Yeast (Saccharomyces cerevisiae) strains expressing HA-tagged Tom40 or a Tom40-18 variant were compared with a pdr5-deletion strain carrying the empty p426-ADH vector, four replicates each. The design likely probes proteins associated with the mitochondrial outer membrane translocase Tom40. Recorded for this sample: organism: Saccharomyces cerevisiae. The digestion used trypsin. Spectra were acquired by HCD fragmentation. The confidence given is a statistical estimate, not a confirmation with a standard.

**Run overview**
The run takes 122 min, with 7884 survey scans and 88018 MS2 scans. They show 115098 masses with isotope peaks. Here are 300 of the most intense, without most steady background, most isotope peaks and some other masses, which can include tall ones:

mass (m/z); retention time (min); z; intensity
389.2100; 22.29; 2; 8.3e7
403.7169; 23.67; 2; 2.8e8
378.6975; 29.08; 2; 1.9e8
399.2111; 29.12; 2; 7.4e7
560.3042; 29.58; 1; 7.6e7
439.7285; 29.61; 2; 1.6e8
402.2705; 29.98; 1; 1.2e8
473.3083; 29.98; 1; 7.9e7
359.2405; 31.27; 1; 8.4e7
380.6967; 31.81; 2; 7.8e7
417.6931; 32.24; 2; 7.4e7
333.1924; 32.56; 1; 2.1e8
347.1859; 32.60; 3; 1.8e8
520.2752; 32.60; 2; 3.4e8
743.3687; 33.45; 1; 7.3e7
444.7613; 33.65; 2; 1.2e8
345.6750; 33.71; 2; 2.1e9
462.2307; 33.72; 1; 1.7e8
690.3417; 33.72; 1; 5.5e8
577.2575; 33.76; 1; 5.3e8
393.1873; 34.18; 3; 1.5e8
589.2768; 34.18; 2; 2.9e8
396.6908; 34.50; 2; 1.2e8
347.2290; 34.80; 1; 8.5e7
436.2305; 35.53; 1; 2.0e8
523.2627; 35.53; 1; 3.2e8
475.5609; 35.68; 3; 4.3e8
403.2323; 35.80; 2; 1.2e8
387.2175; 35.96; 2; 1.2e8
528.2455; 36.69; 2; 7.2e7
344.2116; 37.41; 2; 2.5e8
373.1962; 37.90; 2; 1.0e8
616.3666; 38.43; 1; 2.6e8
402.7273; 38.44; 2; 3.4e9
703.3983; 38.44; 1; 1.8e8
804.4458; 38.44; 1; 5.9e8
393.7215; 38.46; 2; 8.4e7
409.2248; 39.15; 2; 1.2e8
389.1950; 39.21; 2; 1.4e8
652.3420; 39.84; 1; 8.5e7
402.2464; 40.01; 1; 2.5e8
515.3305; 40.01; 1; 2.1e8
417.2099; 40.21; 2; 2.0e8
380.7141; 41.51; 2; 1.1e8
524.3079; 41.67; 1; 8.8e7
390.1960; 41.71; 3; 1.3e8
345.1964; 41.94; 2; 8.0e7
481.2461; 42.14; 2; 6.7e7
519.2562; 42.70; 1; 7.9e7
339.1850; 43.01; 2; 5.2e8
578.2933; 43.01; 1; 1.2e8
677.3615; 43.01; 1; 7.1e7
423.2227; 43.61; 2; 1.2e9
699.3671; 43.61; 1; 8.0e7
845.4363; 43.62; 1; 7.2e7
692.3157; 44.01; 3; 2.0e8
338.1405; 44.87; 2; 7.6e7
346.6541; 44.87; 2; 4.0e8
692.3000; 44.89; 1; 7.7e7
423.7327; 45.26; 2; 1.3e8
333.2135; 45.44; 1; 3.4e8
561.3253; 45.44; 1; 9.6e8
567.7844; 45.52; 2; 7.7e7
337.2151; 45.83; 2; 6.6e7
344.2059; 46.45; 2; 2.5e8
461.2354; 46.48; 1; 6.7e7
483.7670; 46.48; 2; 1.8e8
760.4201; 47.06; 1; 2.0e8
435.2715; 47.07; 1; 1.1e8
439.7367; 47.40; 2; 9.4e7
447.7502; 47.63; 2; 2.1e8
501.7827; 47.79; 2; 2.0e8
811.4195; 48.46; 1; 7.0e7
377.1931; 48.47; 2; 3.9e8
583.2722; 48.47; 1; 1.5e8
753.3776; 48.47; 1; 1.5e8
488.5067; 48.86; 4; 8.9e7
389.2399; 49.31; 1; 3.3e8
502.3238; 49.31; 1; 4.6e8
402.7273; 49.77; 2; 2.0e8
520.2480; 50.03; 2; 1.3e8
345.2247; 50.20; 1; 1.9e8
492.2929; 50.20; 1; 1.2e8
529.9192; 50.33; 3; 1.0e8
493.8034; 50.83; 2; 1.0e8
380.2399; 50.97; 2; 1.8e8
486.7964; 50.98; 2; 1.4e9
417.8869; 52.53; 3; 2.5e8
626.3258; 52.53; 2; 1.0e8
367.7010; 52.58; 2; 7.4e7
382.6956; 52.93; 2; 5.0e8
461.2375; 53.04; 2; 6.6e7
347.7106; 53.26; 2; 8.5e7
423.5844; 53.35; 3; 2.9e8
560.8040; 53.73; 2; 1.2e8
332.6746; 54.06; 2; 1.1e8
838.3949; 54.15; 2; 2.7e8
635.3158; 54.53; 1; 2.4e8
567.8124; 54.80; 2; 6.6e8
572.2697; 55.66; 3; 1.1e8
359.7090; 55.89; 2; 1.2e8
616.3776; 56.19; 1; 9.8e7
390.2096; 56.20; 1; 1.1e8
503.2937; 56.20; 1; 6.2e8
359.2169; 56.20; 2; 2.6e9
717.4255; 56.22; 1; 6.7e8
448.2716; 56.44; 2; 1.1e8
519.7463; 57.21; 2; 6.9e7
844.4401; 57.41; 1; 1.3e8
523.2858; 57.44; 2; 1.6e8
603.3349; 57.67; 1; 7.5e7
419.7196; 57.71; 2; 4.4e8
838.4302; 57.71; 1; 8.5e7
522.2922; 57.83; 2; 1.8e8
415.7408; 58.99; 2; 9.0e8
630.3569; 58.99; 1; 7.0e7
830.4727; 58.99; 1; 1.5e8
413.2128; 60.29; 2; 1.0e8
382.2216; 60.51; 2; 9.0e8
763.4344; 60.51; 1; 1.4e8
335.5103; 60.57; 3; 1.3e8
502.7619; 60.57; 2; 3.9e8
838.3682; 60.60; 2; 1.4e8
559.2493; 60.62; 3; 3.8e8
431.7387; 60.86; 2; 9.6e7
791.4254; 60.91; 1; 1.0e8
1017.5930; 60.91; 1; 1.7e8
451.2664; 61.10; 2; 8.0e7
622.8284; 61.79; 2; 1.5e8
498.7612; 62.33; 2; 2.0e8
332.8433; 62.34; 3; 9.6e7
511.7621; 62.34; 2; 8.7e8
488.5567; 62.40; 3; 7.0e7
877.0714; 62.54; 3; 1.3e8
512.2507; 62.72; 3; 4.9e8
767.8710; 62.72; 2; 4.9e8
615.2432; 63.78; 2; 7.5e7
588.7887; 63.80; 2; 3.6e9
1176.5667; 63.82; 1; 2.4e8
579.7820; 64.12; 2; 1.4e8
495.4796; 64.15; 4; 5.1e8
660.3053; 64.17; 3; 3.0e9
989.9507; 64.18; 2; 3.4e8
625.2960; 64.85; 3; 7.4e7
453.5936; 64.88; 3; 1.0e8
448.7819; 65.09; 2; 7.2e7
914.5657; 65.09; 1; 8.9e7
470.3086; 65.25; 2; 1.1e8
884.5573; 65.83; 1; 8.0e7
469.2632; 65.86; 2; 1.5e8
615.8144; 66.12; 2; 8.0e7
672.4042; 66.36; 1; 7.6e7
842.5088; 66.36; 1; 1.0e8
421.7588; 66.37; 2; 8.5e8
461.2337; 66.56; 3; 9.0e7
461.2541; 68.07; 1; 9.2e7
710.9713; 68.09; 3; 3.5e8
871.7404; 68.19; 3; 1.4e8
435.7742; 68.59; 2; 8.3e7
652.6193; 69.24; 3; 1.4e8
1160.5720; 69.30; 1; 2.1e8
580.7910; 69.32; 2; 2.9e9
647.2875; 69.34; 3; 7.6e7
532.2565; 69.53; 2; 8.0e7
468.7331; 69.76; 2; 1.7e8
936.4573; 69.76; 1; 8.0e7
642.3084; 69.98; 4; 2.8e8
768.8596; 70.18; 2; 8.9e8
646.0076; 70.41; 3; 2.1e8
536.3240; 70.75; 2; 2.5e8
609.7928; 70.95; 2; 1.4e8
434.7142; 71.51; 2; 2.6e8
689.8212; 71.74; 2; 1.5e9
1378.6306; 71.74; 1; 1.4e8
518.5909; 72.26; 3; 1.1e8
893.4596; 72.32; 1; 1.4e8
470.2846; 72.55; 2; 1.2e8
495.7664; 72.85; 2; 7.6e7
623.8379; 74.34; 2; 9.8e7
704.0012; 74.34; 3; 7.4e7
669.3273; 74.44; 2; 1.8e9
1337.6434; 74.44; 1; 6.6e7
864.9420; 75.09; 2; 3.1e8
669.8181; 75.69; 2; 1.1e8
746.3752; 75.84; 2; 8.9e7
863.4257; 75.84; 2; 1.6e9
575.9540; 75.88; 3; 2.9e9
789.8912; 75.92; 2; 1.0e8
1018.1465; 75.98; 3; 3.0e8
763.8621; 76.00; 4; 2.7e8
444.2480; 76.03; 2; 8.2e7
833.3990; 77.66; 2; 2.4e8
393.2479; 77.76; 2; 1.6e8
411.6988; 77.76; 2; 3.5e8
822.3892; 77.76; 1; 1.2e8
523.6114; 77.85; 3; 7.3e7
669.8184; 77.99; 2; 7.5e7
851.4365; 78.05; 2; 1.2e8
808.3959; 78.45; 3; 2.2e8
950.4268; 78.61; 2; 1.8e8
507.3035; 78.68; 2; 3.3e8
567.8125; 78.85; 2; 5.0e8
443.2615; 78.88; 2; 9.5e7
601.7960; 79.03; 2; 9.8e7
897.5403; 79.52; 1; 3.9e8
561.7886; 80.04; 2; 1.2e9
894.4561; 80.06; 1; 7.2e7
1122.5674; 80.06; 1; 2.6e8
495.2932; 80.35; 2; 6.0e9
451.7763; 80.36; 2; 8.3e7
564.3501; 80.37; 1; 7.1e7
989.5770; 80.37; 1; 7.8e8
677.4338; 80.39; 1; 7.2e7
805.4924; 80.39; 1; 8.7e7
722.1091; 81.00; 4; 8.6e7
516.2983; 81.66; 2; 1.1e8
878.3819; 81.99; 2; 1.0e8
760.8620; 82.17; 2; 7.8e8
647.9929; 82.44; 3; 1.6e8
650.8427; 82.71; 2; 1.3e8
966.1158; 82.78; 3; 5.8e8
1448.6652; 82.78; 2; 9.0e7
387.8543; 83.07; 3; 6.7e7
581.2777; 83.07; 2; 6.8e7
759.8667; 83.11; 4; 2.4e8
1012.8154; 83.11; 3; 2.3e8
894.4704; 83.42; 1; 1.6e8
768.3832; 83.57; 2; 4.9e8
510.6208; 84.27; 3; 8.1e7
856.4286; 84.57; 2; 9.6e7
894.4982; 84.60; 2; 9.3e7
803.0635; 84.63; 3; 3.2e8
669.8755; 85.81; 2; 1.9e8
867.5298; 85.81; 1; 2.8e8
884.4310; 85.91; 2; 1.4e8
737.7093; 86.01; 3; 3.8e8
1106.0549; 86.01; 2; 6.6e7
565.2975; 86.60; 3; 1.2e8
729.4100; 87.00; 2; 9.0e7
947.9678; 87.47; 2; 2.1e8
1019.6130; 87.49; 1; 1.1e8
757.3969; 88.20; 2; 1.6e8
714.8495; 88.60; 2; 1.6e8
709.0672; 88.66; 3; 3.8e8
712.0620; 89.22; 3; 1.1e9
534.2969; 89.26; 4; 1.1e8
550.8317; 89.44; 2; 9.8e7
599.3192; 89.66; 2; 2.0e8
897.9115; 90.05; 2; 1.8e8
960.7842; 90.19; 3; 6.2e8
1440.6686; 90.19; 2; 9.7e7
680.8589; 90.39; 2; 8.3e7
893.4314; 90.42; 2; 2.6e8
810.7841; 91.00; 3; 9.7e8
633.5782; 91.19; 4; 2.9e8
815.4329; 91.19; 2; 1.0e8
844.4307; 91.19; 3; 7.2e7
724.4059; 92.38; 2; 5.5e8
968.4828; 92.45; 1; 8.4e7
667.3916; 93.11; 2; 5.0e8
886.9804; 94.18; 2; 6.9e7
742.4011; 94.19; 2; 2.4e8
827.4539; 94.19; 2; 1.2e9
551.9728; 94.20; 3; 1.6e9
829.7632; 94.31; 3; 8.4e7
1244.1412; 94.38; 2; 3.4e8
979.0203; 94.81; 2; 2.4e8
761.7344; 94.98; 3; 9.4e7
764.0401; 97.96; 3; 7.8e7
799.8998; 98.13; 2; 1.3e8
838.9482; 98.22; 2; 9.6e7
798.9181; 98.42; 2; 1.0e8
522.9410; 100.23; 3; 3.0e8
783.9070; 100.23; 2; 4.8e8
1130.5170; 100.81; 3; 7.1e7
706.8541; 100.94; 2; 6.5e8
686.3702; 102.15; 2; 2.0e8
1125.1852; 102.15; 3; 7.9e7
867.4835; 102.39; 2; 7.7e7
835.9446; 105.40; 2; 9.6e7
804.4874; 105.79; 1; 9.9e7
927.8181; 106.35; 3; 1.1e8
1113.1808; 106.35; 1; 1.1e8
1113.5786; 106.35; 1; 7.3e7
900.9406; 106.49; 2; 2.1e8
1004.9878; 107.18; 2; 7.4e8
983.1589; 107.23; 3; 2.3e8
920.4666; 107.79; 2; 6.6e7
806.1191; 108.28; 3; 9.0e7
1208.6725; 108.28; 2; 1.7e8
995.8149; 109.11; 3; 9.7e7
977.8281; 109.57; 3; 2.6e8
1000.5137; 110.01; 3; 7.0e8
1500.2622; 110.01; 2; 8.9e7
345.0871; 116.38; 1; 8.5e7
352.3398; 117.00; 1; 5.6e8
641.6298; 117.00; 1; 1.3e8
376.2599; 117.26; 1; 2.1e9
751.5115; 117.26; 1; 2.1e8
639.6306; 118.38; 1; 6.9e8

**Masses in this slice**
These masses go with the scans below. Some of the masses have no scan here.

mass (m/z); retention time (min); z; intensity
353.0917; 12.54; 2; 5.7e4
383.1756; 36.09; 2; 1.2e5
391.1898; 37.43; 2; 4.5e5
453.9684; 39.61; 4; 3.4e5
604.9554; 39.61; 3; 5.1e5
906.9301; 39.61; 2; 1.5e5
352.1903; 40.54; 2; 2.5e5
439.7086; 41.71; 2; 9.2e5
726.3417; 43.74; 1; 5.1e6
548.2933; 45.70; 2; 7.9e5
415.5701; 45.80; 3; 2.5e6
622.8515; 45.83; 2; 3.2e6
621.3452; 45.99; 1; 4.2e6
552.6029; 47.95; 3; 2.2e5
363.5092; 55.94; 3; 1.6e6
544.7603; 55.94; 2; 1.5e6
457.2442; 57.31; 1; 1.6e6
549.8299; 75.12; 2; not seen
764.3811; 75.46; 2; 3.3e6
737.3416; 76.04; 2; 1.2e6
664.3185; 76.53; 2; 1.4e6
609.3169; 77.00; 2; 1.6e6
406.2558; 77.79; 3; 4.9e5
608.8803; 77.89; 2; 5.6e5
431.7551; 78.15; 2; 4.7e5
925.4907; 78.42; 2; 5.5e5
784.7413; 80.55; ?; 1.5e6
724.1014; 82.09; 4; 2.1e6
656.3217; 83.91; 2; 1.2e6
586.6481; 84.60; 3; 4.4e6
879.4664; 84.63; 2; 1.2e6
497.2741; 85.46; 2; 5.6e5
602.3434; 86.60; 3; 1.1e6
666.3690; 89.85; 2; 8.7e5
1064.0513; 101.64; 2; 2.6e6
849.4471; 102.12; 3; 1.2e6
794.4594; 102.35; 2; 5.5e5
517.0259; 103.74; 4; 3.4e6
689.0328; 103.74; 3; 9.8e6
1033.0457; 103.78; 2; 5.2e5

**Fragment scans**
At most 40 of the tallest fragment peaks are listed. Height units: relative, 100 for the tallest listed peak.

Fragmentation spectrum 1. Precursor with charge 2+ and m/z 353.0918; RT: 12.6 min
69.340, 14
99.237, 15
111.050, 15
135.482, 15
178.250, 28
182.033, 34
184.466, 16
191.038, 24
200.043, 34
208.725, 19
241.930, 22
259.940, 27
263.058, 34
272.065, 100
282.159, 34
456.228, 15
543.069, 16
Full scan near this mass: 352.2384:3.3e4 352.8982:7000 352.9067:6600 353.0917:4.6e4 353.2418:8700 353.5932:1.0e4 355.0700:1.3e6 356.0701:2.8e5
Assignments: none made
What it could be: not identified

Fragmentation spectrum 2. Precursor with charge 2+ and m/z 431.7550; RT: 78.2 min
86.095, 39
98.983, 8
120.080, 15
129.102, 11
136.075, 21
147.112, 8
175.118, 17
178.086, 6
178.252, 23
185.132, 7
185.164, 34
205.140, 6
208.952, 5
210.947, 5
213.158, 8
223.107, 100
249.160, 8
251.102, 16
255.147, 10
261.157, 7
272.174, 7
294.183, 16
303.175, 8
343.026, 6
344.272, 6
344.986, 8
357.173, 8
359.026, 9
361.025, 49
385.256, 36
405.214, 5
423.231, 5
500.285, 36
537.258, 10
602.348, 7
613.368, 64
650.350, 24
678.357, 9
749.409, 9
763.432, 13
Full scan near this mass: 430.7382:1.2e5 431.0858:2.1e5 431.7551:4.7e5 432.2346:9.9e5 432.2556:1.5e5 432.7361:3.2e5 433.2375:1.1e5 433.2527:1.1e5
Assignments: imm. L/I = 86.095, a2 = 185.164, y5 = 650.350, y2 = 294.183, imm. F = 120.080, y6 = 763.432, y1-H2O = 129.102, y4 = 537.258, y1 = 147.112, LNE internal = 357.173, b2 = 213.158, y3 = 423.231, y3-H2O = 405.214
What it could be:
1. VLLNEFK (prob. 99%)

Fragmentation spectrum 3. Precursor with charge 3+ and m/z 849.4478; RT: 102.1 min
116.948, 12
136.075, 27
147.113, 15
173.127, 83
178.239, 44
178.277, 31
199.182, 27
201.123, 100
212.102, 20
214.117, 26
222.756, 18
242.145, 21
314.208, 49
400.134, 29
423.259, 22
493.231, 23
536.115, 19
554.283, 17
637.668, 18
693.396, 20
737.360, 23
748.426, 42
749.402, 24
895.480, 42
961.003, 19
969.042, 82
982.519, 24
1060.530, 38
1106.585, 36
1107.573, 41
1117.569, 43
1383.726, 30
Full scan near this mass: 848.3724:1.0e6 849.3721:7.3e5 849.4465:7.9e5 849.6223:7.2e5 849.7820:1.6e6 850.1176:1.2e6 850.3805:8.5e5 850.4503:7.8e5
Assignments: b2 = 201.123, a2 = 173.127, b3 = 314.208, y7 = 895.480, y6 = 748.426, y18++ = 1060.530, y9 = 1106.585, imm. Y = 136.075, VN internal = 214.117, y3 = 423.259, NP internal = 212.102, y1 = 147.113
What it could be:
1. SIILSADVNHLYNPNFPEVYLK (prob. 90%)

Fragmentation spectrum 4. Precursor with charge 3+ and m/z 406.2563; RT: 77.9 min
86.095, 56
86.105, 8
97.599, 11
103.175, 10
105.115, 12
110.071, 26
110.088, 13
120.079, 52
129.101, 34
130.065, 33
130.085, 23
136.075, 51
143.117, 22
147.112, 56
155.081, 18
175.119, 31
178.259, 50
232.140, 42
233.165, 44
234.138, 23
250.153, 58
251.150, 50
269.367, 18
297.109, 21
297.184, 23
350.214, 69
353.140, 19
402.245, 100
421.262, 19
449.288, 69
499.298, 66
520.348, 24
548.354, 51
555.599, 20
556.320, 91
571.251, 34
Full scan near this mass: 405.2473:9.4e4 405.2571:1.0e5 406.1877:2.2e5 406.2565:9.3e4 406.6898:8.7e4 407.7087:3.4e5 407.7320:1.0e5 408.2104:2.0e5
Assignments: y4 = 402.245, y6 = 556.320, b4 = 449.288, y5 = 499.298, y5++ = 250.153, imm. L/I = 86.095, b5 = 548.354, b2 = 251.150, y2 = 232.140, y1 = 175.119, imm. H = 110.071, GP internal = 155.081
What it could be:
1. IHVVVIGPGLGR (prob. 99%)

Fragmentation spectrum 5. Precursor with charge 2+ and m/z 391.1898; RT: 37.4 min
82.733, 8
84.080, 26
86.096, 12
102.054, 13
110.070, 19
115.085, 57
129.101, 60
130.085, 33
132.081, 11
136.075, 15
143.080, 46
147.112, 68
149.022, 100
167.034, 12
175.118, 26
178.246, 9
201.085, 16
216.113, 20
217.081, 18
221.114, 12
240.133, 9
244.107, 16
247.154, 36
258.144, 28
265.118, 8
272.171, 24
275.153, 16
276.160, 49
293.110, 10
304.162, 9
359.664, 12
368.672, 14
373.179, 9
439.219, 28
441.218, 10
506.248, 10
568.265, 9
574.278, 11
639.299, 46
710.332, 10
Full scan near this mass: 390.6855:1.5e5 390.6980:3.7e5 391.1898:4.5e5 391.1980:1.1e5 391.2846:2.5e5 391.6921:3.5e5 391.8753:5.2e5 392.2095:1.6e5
Assignments: y1 = 147.112, y1-H2O = 129.101, a2 = 115.085, y2 = 276.160, y5 = 639.299, b2 = 143.080, y1-NH3 = 130.085, y3 = 439.219, y2-H2O = 258.144, imm. K-NH3 = 84.080, imm. Y = 136.075, imm. E = 102.054, y6 = 710.332, y4 = 568.265
What it could be:
1. AAAEYEK (prob. 99%)

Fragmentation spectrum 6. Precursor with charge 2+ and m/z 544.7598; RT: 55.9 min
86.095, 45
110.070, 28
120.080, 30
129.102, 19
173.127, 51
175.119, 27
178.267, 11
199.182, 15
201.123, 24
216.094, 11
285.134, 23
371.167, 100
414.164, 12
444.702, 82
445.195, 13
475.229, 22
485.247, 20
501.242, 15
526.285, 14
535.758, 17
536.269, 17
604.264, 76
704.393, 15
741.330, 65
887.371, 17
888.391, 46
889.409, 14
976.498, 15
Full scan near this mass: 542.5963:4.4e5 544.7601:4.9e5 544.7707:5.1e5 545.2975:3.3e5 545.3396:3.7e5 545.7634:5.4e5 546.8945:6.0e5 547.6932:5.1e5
Assignments: y6++ = 371.167, y7++ = 444.702, y5 = 604.264, y6 = 741.330, a2 = 173.127, y7 = 888.391, imm. L/I = 86.095, imm. F = 120.080, imm. H = 110.070, y1 = 175.119, b2 = 201.123, FH internal = 285.134, y4 = 475.229, b4 = 485.247, precursor-H2O++ = 535.758, y8++ = 501.242
What it could be:
1. SLFHEEGNR (prob. 99%)

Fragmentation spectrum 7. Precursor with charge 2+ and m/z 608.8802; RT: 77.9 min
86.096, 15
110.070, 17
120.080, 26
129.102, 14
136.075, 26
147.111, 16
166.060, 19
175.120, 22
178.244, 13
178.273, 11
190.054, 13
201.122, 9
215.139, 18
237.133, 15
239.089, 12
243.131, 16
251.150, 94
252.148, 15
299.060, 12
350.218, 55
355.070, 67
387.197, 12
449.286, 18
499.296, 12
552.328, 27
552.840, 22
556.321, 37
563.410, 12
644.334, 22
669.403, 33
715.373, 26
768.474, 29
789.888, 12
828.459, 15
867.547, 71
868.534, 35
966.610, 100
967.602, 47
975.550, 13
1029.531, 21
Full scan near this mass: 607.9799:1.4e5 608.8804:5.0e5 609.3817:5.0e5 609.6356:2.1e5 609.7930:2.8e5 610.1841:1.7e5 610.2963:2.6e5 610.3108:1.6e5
The same neutral mass as scan 4, at another charge and at about the same time. Shared peaks include that scan's b2, b4, y1, y5 and y6.
Assignments: y10 = 966.610, b2 = 251.150, y9 = 867.547, b3 = 350.218, b10-H2O = 967.602, y6 = 556.321, y7 = 669.403, y8 = 768.474, y11++ = 552.328, y1 = 175.120, b4 = 449.286, imm. H = 110.070, imm. L/I = 86.096, HV internal = 237.133, y5 = 499.296
What it could be:
1. IHVVVIGPGLGR (prob. 99%)

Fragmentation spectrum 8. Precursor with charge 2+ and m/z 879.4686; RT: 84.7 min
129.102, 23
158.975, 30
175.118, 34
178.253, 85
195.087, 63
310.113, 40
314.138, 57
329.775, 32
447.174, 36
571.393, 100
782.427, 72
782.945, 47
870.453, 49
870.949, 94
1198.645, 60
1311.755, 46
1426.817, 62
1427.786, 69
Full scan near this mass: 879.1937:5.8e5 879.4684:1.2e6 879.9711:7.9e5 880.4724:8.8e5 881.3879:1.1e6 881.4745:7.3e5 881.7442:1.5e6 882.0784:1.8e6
Assignments: y5 = 571.393, precursor-NH3++ = 870.949, y14++ = 782.427, b2 = 195.087, y13 = 1426.817, b3-H2O = 314.138, precursor-H2O++ = 870.453, y12 = 1311.755, GHD internal = 310.113, b4 = 447.174, y1 = 175.118
What it could be:
1. HGHDINELVGDGIILR (prob. 90%)

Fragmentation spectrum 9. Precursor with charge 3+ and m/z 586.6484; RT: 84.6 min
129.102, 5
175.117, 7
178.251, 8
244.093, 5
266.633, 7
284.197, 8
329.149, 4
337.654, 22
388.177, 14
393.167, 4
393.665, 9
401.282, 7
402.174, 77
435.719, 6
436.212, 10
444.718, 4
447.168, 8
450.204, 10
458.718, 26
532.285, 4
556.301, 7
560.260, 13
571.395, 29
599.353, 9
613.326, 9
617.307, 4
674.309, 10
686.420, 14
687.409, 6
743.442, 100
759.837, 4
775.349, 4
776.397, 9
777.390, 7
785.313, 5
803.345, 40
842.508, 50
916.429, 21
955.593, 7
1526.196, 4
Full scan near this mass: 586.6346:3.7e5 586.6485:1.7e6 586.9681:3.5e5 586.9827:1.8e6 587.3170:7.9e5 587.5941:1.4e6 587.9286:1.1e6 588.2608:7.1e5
The same neutral mass as scan 8, at another charge and at about the same time. Shared peaks include scan 8's b4, y1 and y5.
Assignments: y7 = 743.442, b7++ = 402.174, y8 = 842.508, b7 = 803.345, y5 = 571.395, b8++ = 458.718, b6++ = 337.654, b8 = 916.429, y6 = 686.420, b5 = 560.260, b6 = 674.309, b8-NH3++ = 450.204, b7-NH3++ = 393.665, GII internal = 284.197, b4 = 447.168, y3 = 401.282, y1 = 175.117, y9 = 955.593, NE internal = 244.093, VGDG internal = 329.149, b7-H2O++ = 393.167, a7 = 775.349
What it could be:
1. HGHDINELVGDGIILR (prob. 99%)

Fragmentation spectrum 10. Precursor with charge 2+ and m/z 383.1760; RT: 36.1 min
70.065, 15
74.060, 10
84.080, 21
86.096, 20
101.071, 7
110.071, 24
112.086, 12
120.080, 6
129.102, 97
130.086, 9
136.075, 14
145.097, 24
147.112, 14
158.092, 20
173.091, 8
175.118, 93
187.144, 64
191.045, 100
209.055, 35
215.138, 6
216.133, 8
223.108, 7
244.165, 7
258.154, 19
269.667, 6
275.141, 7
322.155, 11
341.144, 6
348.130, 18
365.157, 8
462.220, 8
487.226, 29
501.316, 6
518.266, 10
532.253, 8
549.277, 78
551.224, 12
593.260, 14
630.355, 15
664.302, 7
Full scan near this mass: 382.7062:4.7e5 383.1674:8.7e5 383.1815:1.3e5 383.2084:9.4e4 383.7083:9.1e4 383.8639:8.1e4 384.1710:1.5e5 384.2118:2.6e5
Assignments: y1-H2O = 129.102, a2 = 145.097, imm. K-NH3 = 84.080, y1 = 147.112, y5 = 593.260, a1 = 74.060, y1-NH3 = 130.086, b2 = 173.091, y4 = 462.220, y6 = 664.302
What it could be:
1. TAMDAEK (prob. 90%)

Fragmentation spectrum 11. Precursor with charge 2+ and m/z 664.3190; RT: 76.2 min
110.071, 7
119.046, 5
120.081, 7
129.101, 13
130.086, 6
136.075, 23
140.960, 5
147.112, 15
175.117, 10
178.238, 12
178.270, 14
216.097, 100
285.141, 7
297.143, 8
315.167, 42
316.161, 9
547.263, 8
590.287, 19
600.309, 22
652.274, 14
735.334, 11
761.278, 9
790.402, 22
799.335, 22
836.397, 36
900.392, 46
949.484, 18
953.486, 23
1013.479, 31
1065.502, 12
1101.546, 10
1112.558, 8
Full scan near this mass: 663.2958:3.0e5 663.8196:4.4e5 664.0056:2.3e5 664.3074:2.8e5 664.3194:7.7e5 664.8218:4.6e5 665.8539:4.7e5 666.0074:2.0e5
Assignments: b2 = 216.097, y7 = 900.392, b3 = 315.167, y8 = 1013.479, b7 = 790.402, y6 = 799.335, y5 = 652.274, y1 = 175.117, y9 = 1112.558, imm. F = 120.081
What it could be:
1. TNVLTFNTDM(ox)R (prob. 99%)

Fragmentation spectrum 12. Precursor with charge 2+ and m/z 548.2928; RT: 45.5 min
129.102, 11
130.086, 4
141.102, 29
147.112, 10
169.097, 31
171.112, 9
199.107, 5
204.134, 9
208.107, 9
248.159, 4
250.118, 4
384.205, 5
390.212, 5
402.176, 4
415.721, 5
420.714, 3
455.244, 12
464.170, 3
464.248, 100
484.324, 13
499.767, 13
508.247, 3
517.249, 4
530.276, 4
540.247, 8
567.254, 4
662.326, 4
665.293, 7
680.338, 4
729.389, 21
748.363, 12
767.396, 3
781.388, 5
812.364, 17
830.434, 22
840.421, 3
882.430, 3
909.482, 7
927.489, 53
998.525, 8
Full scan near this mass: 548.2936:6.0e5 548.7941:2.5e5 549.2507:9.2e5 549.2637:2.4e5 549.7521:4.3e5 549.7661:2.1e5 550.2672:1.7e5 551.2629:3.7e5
Assignments: y9++ = 464.248, y9 = 927.489, b2 = 169.097, a2 = 141.102, y8 = 830.434, y7 = 729.389, y10++ = 499.767, y9-H2O++ = 455.244, y1-H2O = 129.102, y1 = 147.112, PT-CO internal = 171.112, y10 = 998.525, y9-H2O = 909.482, y8++ = 415.721, PT internal = 199.107, y1-NH3 = 130.086, y2 = 248.159, PTGSHS internal = 567.254
What it could be:
1. PAPTGSHSLTK (prob. 99%)

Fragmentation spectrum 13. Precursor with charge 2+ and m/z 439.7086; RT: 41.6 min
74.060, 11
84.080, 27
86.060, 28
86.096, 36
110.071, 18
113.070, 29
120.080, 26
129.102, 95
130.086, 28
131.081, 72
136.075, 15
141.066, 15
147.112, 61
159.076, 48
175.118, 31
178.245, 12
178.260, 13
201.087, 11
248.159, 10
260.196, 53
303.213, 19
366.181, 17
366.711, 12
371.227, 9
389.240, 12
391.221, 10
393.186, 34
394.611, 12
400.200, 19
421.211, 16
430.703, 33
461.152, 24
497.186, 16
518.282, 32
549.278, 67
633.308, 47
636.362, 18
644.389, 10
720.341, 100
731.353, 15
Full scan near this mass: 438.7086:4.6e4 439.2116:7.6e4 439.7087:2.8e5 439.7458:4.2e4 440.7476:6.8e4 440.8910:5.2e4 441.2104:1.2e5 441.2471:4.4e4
Assignments: y6 = 720.341, y1-H2O = 129.102, a2 = 131.081, y1 = 147.112, y2 = 260.196, b2 = 159.076, y5 = 633.308, imm. L/I = 86.096, precursor-H2O++ = 430.703, y4 = 518.282, y1-NH3 = 130.086, imm. K-NH3 = 84.080, SDEE internal = 461.152, b2-H2O = 141.066, y3 = 389.240, imm. T = 74.060, y3-H2O = 371.227
What it could be:
1. GTSDEELK (prob. 99%)

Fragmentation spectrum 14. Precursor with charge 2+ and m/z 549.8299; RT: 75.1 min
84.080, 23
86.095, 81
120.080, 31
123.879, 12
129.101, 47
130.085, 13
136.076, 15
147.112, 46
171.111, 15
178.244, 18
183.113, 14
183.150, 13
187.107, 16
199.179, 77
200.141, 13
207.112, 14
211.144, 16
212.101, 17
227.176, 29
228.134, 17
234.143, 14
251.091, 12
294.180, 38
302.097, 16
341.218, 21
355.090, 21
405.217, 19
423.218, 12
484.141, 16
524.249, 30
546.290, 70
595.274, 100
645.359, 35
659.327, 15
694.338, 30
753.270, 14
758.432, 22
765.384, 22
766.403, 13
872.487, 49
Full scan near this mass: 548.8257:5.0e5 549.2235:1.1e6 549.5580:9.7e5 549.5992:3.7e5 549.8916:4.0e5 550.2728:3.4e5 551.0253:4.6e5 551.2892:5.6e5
Assignments: imm. L/I = 86.095, a2 = 199.179, y5 = 546.290, y8 = 872.487, y1-H2O = 129.101, y1 = 147.112, y6 = 645.359, b2 = 227.176, imm. K-NH3 = 84.080, y7 = 758.432, b3 = 341.218, PN internal = 212.101, IN internal = 228.134, y2 = 234.143, y1-NH3 = 130.085, IN-CO internal = 200.141
What it could be:
1. LINIVPNTSK (prob. 99%)

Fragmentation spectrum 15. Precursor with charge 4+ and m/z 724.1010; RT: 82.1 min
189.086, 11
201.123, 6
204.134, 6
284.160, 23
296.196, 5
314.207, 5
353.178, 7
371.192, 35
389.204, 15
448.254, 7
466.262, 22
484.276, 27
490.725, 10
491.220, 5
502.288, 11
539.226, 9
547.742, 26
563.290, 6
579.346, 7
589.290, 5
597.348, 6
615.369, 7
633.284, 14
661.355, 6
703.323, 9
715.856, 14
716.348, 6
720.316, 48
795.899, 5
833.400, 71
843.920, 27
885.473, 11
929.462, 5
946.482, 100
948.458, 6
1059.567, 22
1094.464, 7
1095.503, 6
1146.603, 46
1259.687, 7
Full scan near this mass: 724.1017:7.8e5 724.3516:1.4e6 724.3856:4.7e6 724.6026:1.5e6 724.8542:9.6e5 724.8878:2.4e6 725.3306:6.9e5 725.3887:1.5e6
Assignments: y15++ = 843.920, b10++ = 547.742, y8 = 885.473, b9++ = 490.725, b10-NH3++ = 539.226, b7 = 703.323, b10 = 1094.464, y2 = 204.134, b6 = 589.290
What it could be:
1. TGHGHVNYNNIPSVMYSHPEVAWVGK (prob. 90%)

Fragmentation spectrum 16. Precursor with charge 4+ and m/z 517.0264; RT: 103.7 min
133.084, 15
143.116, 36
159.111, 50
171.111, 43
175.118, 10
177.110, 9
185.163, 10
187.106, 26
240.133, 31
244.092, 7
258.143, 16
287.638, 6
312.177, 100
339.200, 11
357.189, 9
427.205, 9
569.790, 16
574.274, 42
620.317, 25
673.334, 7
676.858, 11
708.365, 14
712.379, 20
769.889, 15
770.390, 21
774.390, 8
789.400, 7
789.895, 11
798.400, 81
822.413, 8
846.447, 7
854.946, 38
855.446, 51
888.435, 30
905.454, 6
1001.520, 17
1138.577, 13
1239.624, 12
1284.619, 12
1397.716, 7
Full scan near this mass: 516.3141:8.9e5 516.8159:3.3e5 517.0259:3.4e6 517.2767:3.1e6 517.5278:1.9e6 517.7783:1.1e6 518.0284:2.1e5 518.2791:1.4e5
Assignments: y2 = 312.177, y14++ = 798.400, y15++ isotope = 855.446, SV-CO internal = 159.111, b2 = 171.111, y4 = 574.274, y15++ = 854.946, a2 = 143.116, b3-H2O = 240.133, y7 = 888.435, SV internal = 187.106, y10++ = 620.317, y13++ isotope = 770.390, y12++ = 712.379, y8 = 1001.520, b3 = 258.143, y9++ = 569.790, y13++ = 769.889, y9 = 1138.577, y10 = 1239.624, y14-NH3++ = 789.895, b4-H2O = 339.200, y11++ = 676.858, y1 = 175.118, y3 = 427.205, y6 = 774.390, GDA internal = 244.092, y14-H2O++ = 789.400, y5 = 673.334, y4++ = 287.638
What it could be:
1. VASVIGDAITHINTVFDHR (prob. 99%)

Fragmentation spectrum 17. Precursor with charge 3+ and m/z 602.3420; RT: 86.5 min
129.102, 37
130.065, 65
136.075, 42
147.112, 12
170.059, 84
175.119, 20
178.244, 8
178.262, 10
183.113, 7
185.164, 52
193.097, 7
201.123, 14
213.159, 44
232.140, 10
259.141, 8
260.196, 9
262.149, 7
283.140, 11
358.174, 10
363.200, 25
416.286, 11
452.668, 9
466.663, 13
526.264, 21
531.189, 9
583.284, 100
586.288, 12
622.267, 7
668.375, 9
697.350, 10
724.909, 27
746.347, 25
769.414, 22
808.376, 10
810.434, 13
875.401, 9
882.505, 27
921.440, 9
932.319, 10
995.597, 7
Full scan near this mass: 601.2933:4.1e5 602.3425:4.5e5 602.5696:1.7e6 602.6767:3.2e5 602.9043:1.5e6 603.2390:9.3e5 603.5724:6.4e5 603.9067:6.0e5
Assignments: y1-H2O = 129.102, y8 = 882.505, y13++ = 724.909, y7 = 769.414, a2 = 201.123, b7 = 810.434, y1 = 147.112, y4 = 416.286, b6 = 697.350, y2 = 260.196, y6 = 668.375, y9 = 995.597
What it could be:
1. DLKPENLLLTHDGVLK (prob. 99%)

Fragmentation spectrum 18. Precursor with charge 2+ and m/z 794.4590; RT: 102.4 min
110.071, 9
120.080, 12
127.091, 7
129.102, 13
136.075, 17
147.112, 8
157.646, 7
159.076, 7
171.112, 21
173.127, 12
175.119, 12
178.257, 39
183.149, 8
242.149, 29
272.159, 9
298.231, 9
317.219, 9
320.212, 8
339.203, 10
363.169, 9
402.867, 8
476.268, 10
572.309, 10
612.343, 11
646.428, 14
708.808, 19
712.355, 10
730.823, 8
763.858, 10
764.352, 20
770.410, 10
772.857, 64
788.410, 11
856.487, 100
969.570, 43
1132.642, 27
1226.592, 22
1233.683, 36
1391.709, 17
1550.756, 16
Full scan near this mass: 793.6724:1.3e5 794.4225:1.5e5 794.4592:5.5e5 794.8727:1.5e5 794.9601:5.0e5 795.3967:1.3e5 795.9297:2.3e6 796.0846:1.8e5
Assignments: y7 = 856.487, y8 = 969.570, y10 = 1233.683, b3 = 242.149, y9 = 1132.642, b2 = 171.112, imm. Y = 136.075, y1 = 175.119
What it could be:
1. VAALTYLPTELIQR (prob. 99%)

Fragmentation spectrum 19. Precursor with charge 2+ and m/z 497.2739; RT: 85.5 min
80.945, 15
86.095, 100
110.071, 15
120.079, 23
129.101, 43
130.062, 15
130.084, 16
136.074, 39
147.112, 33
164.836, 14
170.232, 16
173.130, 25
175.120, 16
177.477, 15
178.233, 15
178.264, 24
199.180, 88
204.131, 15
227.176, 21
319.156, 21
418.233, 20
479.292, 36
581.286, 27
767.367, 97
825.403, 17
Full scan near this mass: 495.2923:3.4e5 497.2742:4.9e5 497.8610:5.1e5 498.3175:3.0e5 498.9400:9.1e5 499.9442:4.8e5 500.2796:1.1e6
Assignments: imm. L/I = 86.095, y6 = 767.367, a2 = 199.180, y1-H2O = 129.101, imm. Y = 136.074, y1 = 147.112, y5 = 581.286, y3 = 319.156, b2 = 227.176, y4 = 418.233, y1-NH3 = 130.084, y2 = 204.131
What it could be:
1. IIWYVDGK (prob. 99%)

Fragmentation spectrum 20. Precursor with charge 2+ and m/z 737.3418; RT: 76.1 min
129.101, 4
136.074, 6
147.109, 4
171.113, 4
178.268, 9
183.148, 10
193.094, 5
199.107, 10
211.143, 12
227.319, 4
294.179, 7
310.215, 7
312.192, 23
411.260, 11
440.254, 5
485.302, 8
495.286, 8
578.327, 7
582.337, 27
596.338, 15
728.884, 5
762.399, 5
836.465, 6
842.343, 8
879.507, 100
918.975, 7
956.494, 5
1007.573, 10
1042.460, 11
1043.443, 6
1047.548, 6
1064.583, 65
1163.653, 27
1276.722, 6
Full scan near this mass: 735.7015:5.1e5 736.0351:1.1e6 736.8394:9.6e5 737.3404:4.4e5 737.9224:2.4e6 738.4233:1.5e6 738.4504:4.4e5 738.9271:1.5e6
Assignments: none made
What it could be: no reliable match
Some peaks fit a peptide that may have been co-isolated: TPIVGQPSIPGGPVR/2 at m/z 737.92, with b2 = 199.107, b3 = 312.192, b4 = 411.260, y6 = 582.337, b6 = 596.338, y9 = 879.507, y11 = 1064.583, y12 = 1163.653

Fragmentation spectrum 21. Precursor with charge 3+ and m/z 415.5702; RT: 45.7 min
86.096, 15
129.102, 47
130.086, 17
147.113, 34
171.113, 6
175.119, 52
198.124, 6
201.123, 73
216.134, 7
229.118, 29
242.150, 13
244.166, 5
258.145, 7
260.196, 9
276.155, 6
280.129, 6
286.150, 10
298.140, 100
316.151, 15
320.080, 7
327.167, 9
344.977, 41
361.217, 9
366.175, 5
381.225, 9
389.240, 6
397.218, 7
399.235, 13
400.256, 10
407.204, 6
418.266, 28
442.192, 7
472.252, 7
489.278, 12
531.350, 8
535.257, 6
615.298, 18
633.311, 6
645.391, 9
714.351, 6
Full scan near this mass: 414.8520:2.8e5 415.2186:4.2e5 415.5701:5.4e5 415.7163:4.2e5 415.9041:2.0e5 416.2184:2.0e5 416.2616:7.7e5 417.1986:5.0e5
Assignments: y4-NH3++ = 201.123, y1-H2O = 129.102, y1 = 147.113, y4 = 418.266, y1-NH3 = 130.086, imm. L/I = 86.096, y4-H2O = 400.256, b3-NH3 = 327.167, y2 = 260.196, y6 = 645.391, y5 = 531.350, b4 = 472.252, b6 = 714.351
What it could be:
1. KTNQQNLGTIK (prob. 99%)

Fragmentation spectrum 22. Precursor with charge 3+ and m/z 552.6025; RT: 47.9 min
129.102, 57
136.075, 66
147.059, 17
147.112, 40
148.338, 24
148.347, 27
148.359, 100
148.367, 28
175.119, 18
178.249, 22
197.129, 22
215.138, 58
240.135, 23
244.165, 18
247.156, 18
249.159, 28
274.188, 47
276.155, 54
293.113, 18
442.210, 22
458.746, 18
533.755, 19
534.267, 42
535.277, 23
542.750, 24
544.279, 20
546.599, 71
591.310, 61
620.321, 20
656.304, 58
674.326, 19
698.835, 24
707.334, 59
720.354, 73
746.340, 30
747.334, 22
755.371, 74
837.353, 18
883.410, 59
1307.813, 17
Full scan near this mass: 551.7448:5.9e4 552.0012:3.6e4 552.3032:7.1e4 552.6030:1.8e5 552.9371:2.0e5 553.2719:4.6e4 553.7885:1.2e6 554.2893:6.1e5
Assignments: b6-H2O = 755.371, y6 = 720.354, precursor-H2O+++ = 546.599, imm. Y = 136.075, y5 = 591.310, y7 = 883.410, y11++ = 707.334, b5-H2O = 656.304, a2 = 215.138, y1-H2O = 129.102, y1 = 147.112, b12-H2O++ = 746.340, y11-NH3++ = 698.835, y7++ = 442.210, y10++ = 620.321, b5 = 674.326, YE internal = 293.113
What it could be:
1. EIC[+71.0371]KEVYESNKDK (prob. 90%)

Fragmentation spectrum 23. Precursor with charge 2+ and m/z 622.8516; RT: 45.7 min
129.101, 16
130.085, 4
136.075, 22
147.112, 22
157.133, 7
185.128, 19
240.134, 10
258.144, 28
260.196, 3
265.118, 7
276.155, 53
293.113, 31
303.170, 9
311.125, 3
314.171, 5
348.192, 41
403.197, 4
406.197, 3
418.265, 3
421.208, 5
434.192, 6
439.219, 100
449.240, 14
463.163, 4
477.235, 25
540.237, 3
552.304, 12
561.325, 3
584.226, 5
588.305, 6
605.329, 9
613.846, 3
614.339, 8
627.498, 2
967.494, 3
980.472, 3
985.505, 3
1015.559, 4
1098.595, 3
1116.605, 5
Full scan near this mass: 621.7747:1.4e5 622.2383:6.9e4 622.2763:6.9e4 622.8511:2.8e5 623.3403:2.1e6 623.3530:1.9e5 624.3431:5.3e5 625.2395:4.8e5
The same neutral mass as scan 21, in a different charge state and at about the same time. Shared peaks include that scan's y1, y2 and y4.
Assignments: y1 = 147.112, y1-H2O = 129.101, precursor-NH3++ = 614.339, y10 = 1116.605, y9 = 1015.559, y1-NH3 = 130.085, precursor-H2O++ = 613.846, b10 = 1098.595, b9 = 985.505, y2 = 260.196, b9-H2O = 967.494, y4 = 418.265
What it could be:
1. KTNQQNLGTIK (prob. 90%)

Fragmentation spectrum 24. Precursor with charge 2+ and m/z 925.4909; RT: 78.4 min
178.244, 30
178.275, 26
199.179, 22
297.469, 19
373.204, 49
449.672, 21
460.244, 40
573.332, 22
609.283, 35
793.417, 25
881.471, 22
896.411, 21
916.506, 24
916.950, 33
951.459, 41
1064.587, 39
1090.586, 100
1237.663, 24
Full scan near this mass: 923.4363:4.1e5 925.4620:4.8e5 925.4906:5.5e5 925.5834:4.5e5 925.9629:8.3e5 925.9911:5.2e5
Assignments: y10 = 1090.586, y5 = 609.283, y11 = 1237.663, a2 = 199.179
What it could be:
1. LLNASNFPAITVHGHMK (prob. 60%)
2. other (prob. 40%)

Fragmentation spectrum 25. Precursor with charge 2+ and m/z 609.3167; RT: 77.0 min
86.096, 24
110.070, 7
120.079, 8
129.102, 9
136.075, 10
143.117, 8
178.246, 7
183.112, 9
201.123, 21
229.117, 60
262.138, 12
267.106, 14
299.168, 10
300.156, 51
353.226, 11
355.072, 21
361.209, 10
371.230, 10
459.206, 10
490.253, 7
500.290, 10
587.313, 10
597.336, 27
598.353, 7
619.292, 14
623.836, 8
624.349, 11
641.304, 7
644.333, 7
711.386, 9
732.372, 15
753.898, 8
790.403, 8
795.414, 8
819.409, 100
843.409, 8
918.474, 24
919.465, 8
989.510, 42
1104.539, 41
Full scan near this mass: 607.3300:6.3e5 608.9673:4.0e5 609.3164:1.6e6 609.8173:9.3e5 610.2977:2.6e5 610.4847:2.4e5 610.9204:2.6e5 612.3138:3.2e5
Assignments: y7 = 819.409, b2 = 229.117, b3 = 300.156, y9 = 989.510, y10 = 1104.539, y8 = 918.474, imm. L/I = 86.096, a2 = 201.123, y6 = 732.372, y5 = 619.292, y2 = 262.138, SLEE internal = 459.206, AVSL internal = 371.230, y3 = 361.209, y1-H2O = 129.102, y4 = 490.253
What it could be:
1. IDAVSLEEVDK (prob. 99%)

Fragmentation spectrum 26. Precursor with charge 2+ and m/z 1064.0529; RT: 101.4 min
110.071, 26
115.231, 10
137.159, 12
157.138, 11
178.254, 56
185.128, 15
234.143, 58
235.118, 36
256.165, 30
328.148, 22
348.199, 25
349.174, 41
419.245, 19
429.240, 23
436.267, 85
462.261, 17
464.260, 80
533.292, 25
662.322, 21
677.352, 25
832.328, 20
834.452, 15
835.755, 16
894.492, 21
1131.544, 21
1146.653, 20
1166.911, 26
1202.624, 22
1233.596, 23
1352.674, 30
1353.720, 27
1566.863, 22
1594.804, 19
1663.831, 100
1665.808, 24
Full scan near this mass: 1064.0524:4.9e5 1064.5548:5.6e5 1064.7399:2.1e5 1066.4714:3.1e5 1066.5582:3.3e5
Assignments: y15 = 1663.831, a5 = 436.267, b5 = 464.260, y2 = 234.143, y3 = 349.174, HP internal = 235.118, b13 = 1352.674, b3 = 256.165, imm. H = 110.071, y5 = 533.292, y11 = 1233.596, y6 = 662.322, b9 = 894.492, b15 = 1594.804, y4 = 462.261, AI internal = 185.128
What it could be:
1. AAIAHPSFVSIEEIEAIDSK (prob. 90%)

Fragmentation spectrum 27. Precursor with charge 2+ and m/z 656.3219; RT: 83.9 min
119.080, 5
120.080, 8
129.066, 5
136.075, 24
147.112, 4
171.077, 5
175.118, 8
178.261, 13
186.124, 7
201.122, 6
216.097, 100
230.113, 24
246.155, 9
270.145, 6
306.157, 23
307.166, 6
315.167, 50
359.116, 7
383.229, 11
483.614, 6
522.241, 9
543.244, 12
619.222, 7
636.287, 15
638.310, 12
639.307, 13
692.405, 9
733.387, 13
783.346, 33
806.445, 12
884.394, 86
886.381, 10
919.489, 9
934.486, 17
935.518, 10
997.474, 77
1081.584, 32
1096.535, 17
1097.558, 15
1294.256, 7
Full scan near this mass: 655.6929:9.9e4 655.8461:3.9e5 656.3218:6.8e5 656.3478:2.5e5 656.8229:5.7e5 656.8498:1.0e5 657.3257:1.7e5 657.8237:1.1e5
Against scan 11, this peptide measures about 15.99 Da lighter. Recurring here: scan 11's b2, b3 and y1. Moved by the same mass: that scan's y5 to 636.287, y6 to 783.346, y7 to 884.394, y8 to 997.474.
Assignments: b2 = 216.097, y7 = 884.394, y8 = 997.474, b3 = 315.167, y6 = 783.346, y2 = 306.157, y9 = 1096.535, y5 = 636.287, y4 = 522.241, y1 = 175.118, imm. F = 120.080
What it could be:
1. TNVLTFNTDMR (prob. 99%)

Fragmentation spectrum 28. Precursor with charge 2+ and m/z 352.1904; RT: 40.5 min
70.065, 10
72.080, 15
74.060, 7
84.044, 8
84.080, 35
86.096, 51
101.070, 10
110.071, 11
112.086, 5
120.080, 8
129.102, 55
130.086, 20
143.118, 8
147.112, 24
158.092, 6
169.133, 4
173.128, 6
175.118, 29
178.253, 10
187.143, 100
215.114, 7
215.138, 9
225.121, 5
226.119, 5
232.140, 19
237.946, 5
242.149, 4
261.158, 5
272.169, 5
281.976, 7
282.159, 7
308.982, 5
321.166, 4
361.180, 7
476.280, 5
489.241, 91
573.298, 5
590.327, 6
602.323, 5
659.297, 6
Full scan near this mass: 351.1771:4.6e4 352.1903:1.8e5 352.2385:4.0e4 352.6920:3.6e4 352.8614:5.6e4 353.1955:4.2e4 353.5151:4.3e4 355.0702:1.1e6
Assignments: a2 = 187.143, y5 = 489.241, imm. L/I = 86.096, y1 = 175.118, y2 = 232.140, b2 = 215.138, imm. E-H2O = 84.044, y3 = 361.180, y2-NH3 = 215.114, a1 = 74.060, y1-NH3 = 158.092, y6 = 602.323, imm. R-NH3 = 112.086, LGA internal = 242.149
What it could be:
1. TLGAEGR (prob. 98%)

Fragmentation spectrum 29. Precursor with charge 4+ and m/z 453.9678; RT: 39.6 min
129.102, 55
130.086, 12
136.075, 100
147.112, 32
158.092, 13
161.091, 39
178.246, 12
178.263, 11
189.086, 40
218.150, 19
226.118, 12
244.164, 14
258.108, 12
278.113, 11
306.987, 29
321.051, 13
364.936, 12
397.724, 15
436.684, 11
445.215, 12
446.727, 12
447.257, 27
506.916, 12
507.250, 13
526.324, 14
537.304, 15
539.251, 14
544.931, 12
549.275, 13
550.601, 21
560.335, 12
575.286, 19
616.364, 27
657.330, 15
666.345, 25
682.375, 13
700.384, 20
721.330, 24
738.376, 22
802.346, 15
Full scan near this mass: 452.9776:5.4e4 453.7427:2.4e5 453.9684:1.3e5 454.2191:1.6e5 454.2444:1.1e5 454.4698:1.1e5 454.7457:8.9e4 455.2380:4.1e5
Assignments: imm. Y = 136.075, y1-H2O = 129.102, y1 = 147.112, y4 = 447.257, y14+++ = 550.601, y2 = 218.150, y10++ = 575.286, y5 = 560.335, y1-NH3 = 130.086, b2 = 278.113
What it could be:
1. YNEEKHGHEELTQAK (prob. 99%)

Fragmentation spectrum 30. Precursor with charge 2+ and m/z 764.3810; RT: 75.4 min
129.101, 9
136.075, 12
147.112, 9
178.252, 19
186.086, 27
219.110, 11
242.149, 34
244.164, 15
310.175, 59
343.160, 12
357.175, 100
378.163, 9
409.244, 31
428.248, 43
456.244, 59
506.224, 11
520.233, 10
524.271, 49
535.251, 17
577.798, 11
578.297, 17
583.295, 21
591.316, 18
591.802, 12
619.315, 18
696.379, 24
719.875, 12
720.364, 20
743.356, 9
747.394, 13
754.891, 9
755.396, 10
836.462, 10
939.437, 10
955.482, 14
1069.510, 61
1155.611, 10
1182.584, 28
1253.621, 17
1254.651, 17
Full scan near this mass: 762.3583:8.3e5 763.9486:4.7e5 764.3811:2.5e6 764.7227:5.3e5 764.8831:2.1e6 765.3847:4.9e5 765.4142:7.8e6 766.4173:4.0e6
Assignments: b11 = 1069.510, GLA internal = 242.149, b12 = 1182.584, b6 = 696.379, b5 = 583.295, b11++ = 535.251, b13 = 1253.621, b9 = 955.482, DGGL internal = 343.160, b12++ = 591.802, b2 = 219.110
What it could be:
1. FAVQHISGDGGLANAA (prob. 85%)
2. other (prob. 15%)

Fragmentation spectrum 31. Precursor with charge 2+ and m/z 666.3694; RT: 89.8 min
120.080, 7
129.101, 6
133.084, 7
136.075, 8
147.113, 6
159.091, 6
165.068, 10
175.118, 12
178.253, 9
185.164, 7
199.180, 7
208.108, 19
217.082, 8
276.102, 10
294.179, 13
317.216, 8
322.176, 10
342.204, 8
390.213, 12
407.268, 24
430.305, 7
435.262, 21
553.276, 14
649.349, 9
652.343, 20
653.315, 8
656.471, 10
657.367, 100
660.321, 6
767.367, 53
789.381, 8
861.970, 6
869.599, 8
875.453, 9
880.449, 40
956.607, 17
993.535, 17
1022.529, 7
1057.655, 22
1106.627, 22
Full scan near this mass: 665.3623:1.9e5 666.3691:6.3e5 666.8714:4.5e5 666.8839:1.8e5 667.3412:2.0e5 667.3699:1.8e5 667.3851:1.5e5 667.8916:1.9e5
Assignments: precursor-H2O++ = 657.367, y6 = 767.367, y7 = 880.449, y9 = 1106.627, b4-NH3 = 435.262, y5 = 652.343, b2-H2O = 208.108, y8 = 993.535, y4 = 553.276, y3 = 390.213, y1 = 175.118, b3-NH3 = 322.176, LLD internal = 342.204, imm. Y = 136.075
What it could be:
1. QPILLDVYSQR (prob. 99%)

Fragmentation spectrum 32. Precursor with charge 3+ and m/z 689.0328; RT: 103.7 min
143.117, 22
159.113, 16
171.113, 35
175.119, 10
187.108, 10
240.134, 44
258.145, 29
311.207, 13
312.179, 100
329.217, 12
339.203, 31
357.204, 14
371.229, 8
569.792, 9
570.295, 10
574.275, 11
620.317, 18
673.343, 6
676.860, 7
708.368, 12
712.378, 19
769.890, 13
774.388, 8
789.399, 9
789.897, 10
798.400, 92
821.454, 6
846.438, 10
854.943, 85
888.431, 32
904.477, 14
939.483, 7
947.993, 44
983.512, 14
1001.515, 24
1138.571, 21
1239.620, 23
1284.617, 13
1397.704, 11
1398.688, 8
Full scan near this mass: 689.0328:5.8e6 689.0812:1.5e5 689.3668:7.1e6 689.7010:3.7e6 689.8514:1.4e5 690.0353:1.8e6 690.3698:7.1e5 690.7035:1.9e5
The same neutral mass as scan 16, in a different charge state and at about the same time. Shared peaks include that scan's y9++, y10, y10++, y11++, y12++, y13++, y14++ and y15++.
Assignments: y2 = 312.179, y14++ = 798.400, y15++ = 854.943, b3-H2O = 240.134, y17++ = 947.993, b2 = 171.113, y7 = 888.431, b4-H2O = 339.203, b3 = 258.145, y8 = 1001.515, y10 = 1239.620, a2 = 143.117, y9 = 1138.571, y12++ = 712.378, y10++ = 620.317, SV-CO internal = 159.113, y18++ = 983.512, y16++ = 904.477, y13++ = 769.890, y4 = 574.275, y1 = 175.119, SV internal = 187.108, y15-NH3++ = 846.438, y14-NH3++ = 789.897, y9++ isotope = 570.295, y9++ = 569.792, y14-H2O++ = 789.399, ASVI internal = 371.229, y6 = 774.388, y17-NH3++ = 939.483, y11++ = 676.860, y5 = 673.343
What it could be:
1. VASVIGDAITHINTVFDHR (prob. 99%)

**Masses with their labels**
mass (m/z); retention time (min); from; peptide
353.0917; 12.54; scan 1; not assigned
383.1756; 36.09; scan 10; TAMDAEK
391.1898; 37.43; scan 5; AAAEYEK
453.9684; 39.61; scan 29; YNEEKHGHEELTQAK
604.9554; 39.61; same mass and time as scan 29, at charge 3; YNEEKHGHEELTQAK
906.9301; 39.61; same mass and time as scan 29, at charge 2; YNEEKHGHEELTQAK
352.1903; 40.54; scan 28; TLGAEGR
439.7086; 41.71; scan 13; GTSDEELK
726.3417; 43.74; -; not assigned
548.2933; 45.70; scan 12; PAPTGSHSLTK
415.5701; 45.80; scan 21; KTNQQNLGTIK
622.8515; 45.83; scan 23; KTNQQNLGTIK
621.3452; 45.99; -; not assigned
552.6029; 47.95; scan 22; EIC[+71.0371]KEVYESNKDK
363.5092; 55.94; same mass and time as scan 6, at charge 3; SLFHEEGNR
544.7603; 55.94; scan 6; SLFHEEGNR
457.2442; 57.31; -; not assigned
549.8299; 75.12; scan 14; LINIVPNTSK
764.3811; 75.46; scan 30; FAVQHISGDGGLANAA
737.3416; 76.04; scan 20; not assigned
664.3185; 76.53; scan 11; TNVLTFNTDM(ox)R
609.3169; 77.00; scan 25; IDAVSLEEVDK
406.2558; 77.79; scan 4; IHVVVIGPGLGR
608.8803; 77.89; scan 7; IHVVVIGPGLGR
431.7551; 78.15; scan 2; VLLNEFK
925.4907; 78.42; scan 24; LLNASNFPAITVHGHMK (uncertain)
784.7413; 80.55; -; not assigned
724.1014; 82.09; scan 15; TGHGHVNYNNIPSVMYSHPEVAWVGK
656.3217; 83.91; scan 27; TNVLTFNTDMR
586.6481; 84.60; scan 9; HGHDINELVGDGIILR
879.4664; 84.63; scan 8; HGHDINELVGDGIILR
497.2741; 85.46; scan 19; IIWYVDGK
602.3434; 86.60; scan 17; DLKPENLLLTHDGVLK
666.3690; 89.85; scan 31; QPILLDVYSQR
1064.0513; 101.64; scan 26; AAIAHPSFVSIEEIEAIDSK
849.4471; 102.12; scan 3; SIILSADVNHLYNPNFPEVYLK
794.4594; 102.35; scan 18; VAALTYLPTELIQR
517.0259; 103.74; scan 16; VASVIGDAITHINTVFDHR
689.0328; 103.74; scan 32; VASVIGDAITHINTVFDHR
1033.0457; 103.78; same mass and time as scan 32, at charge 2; VASVIGDAITHINTVFDHR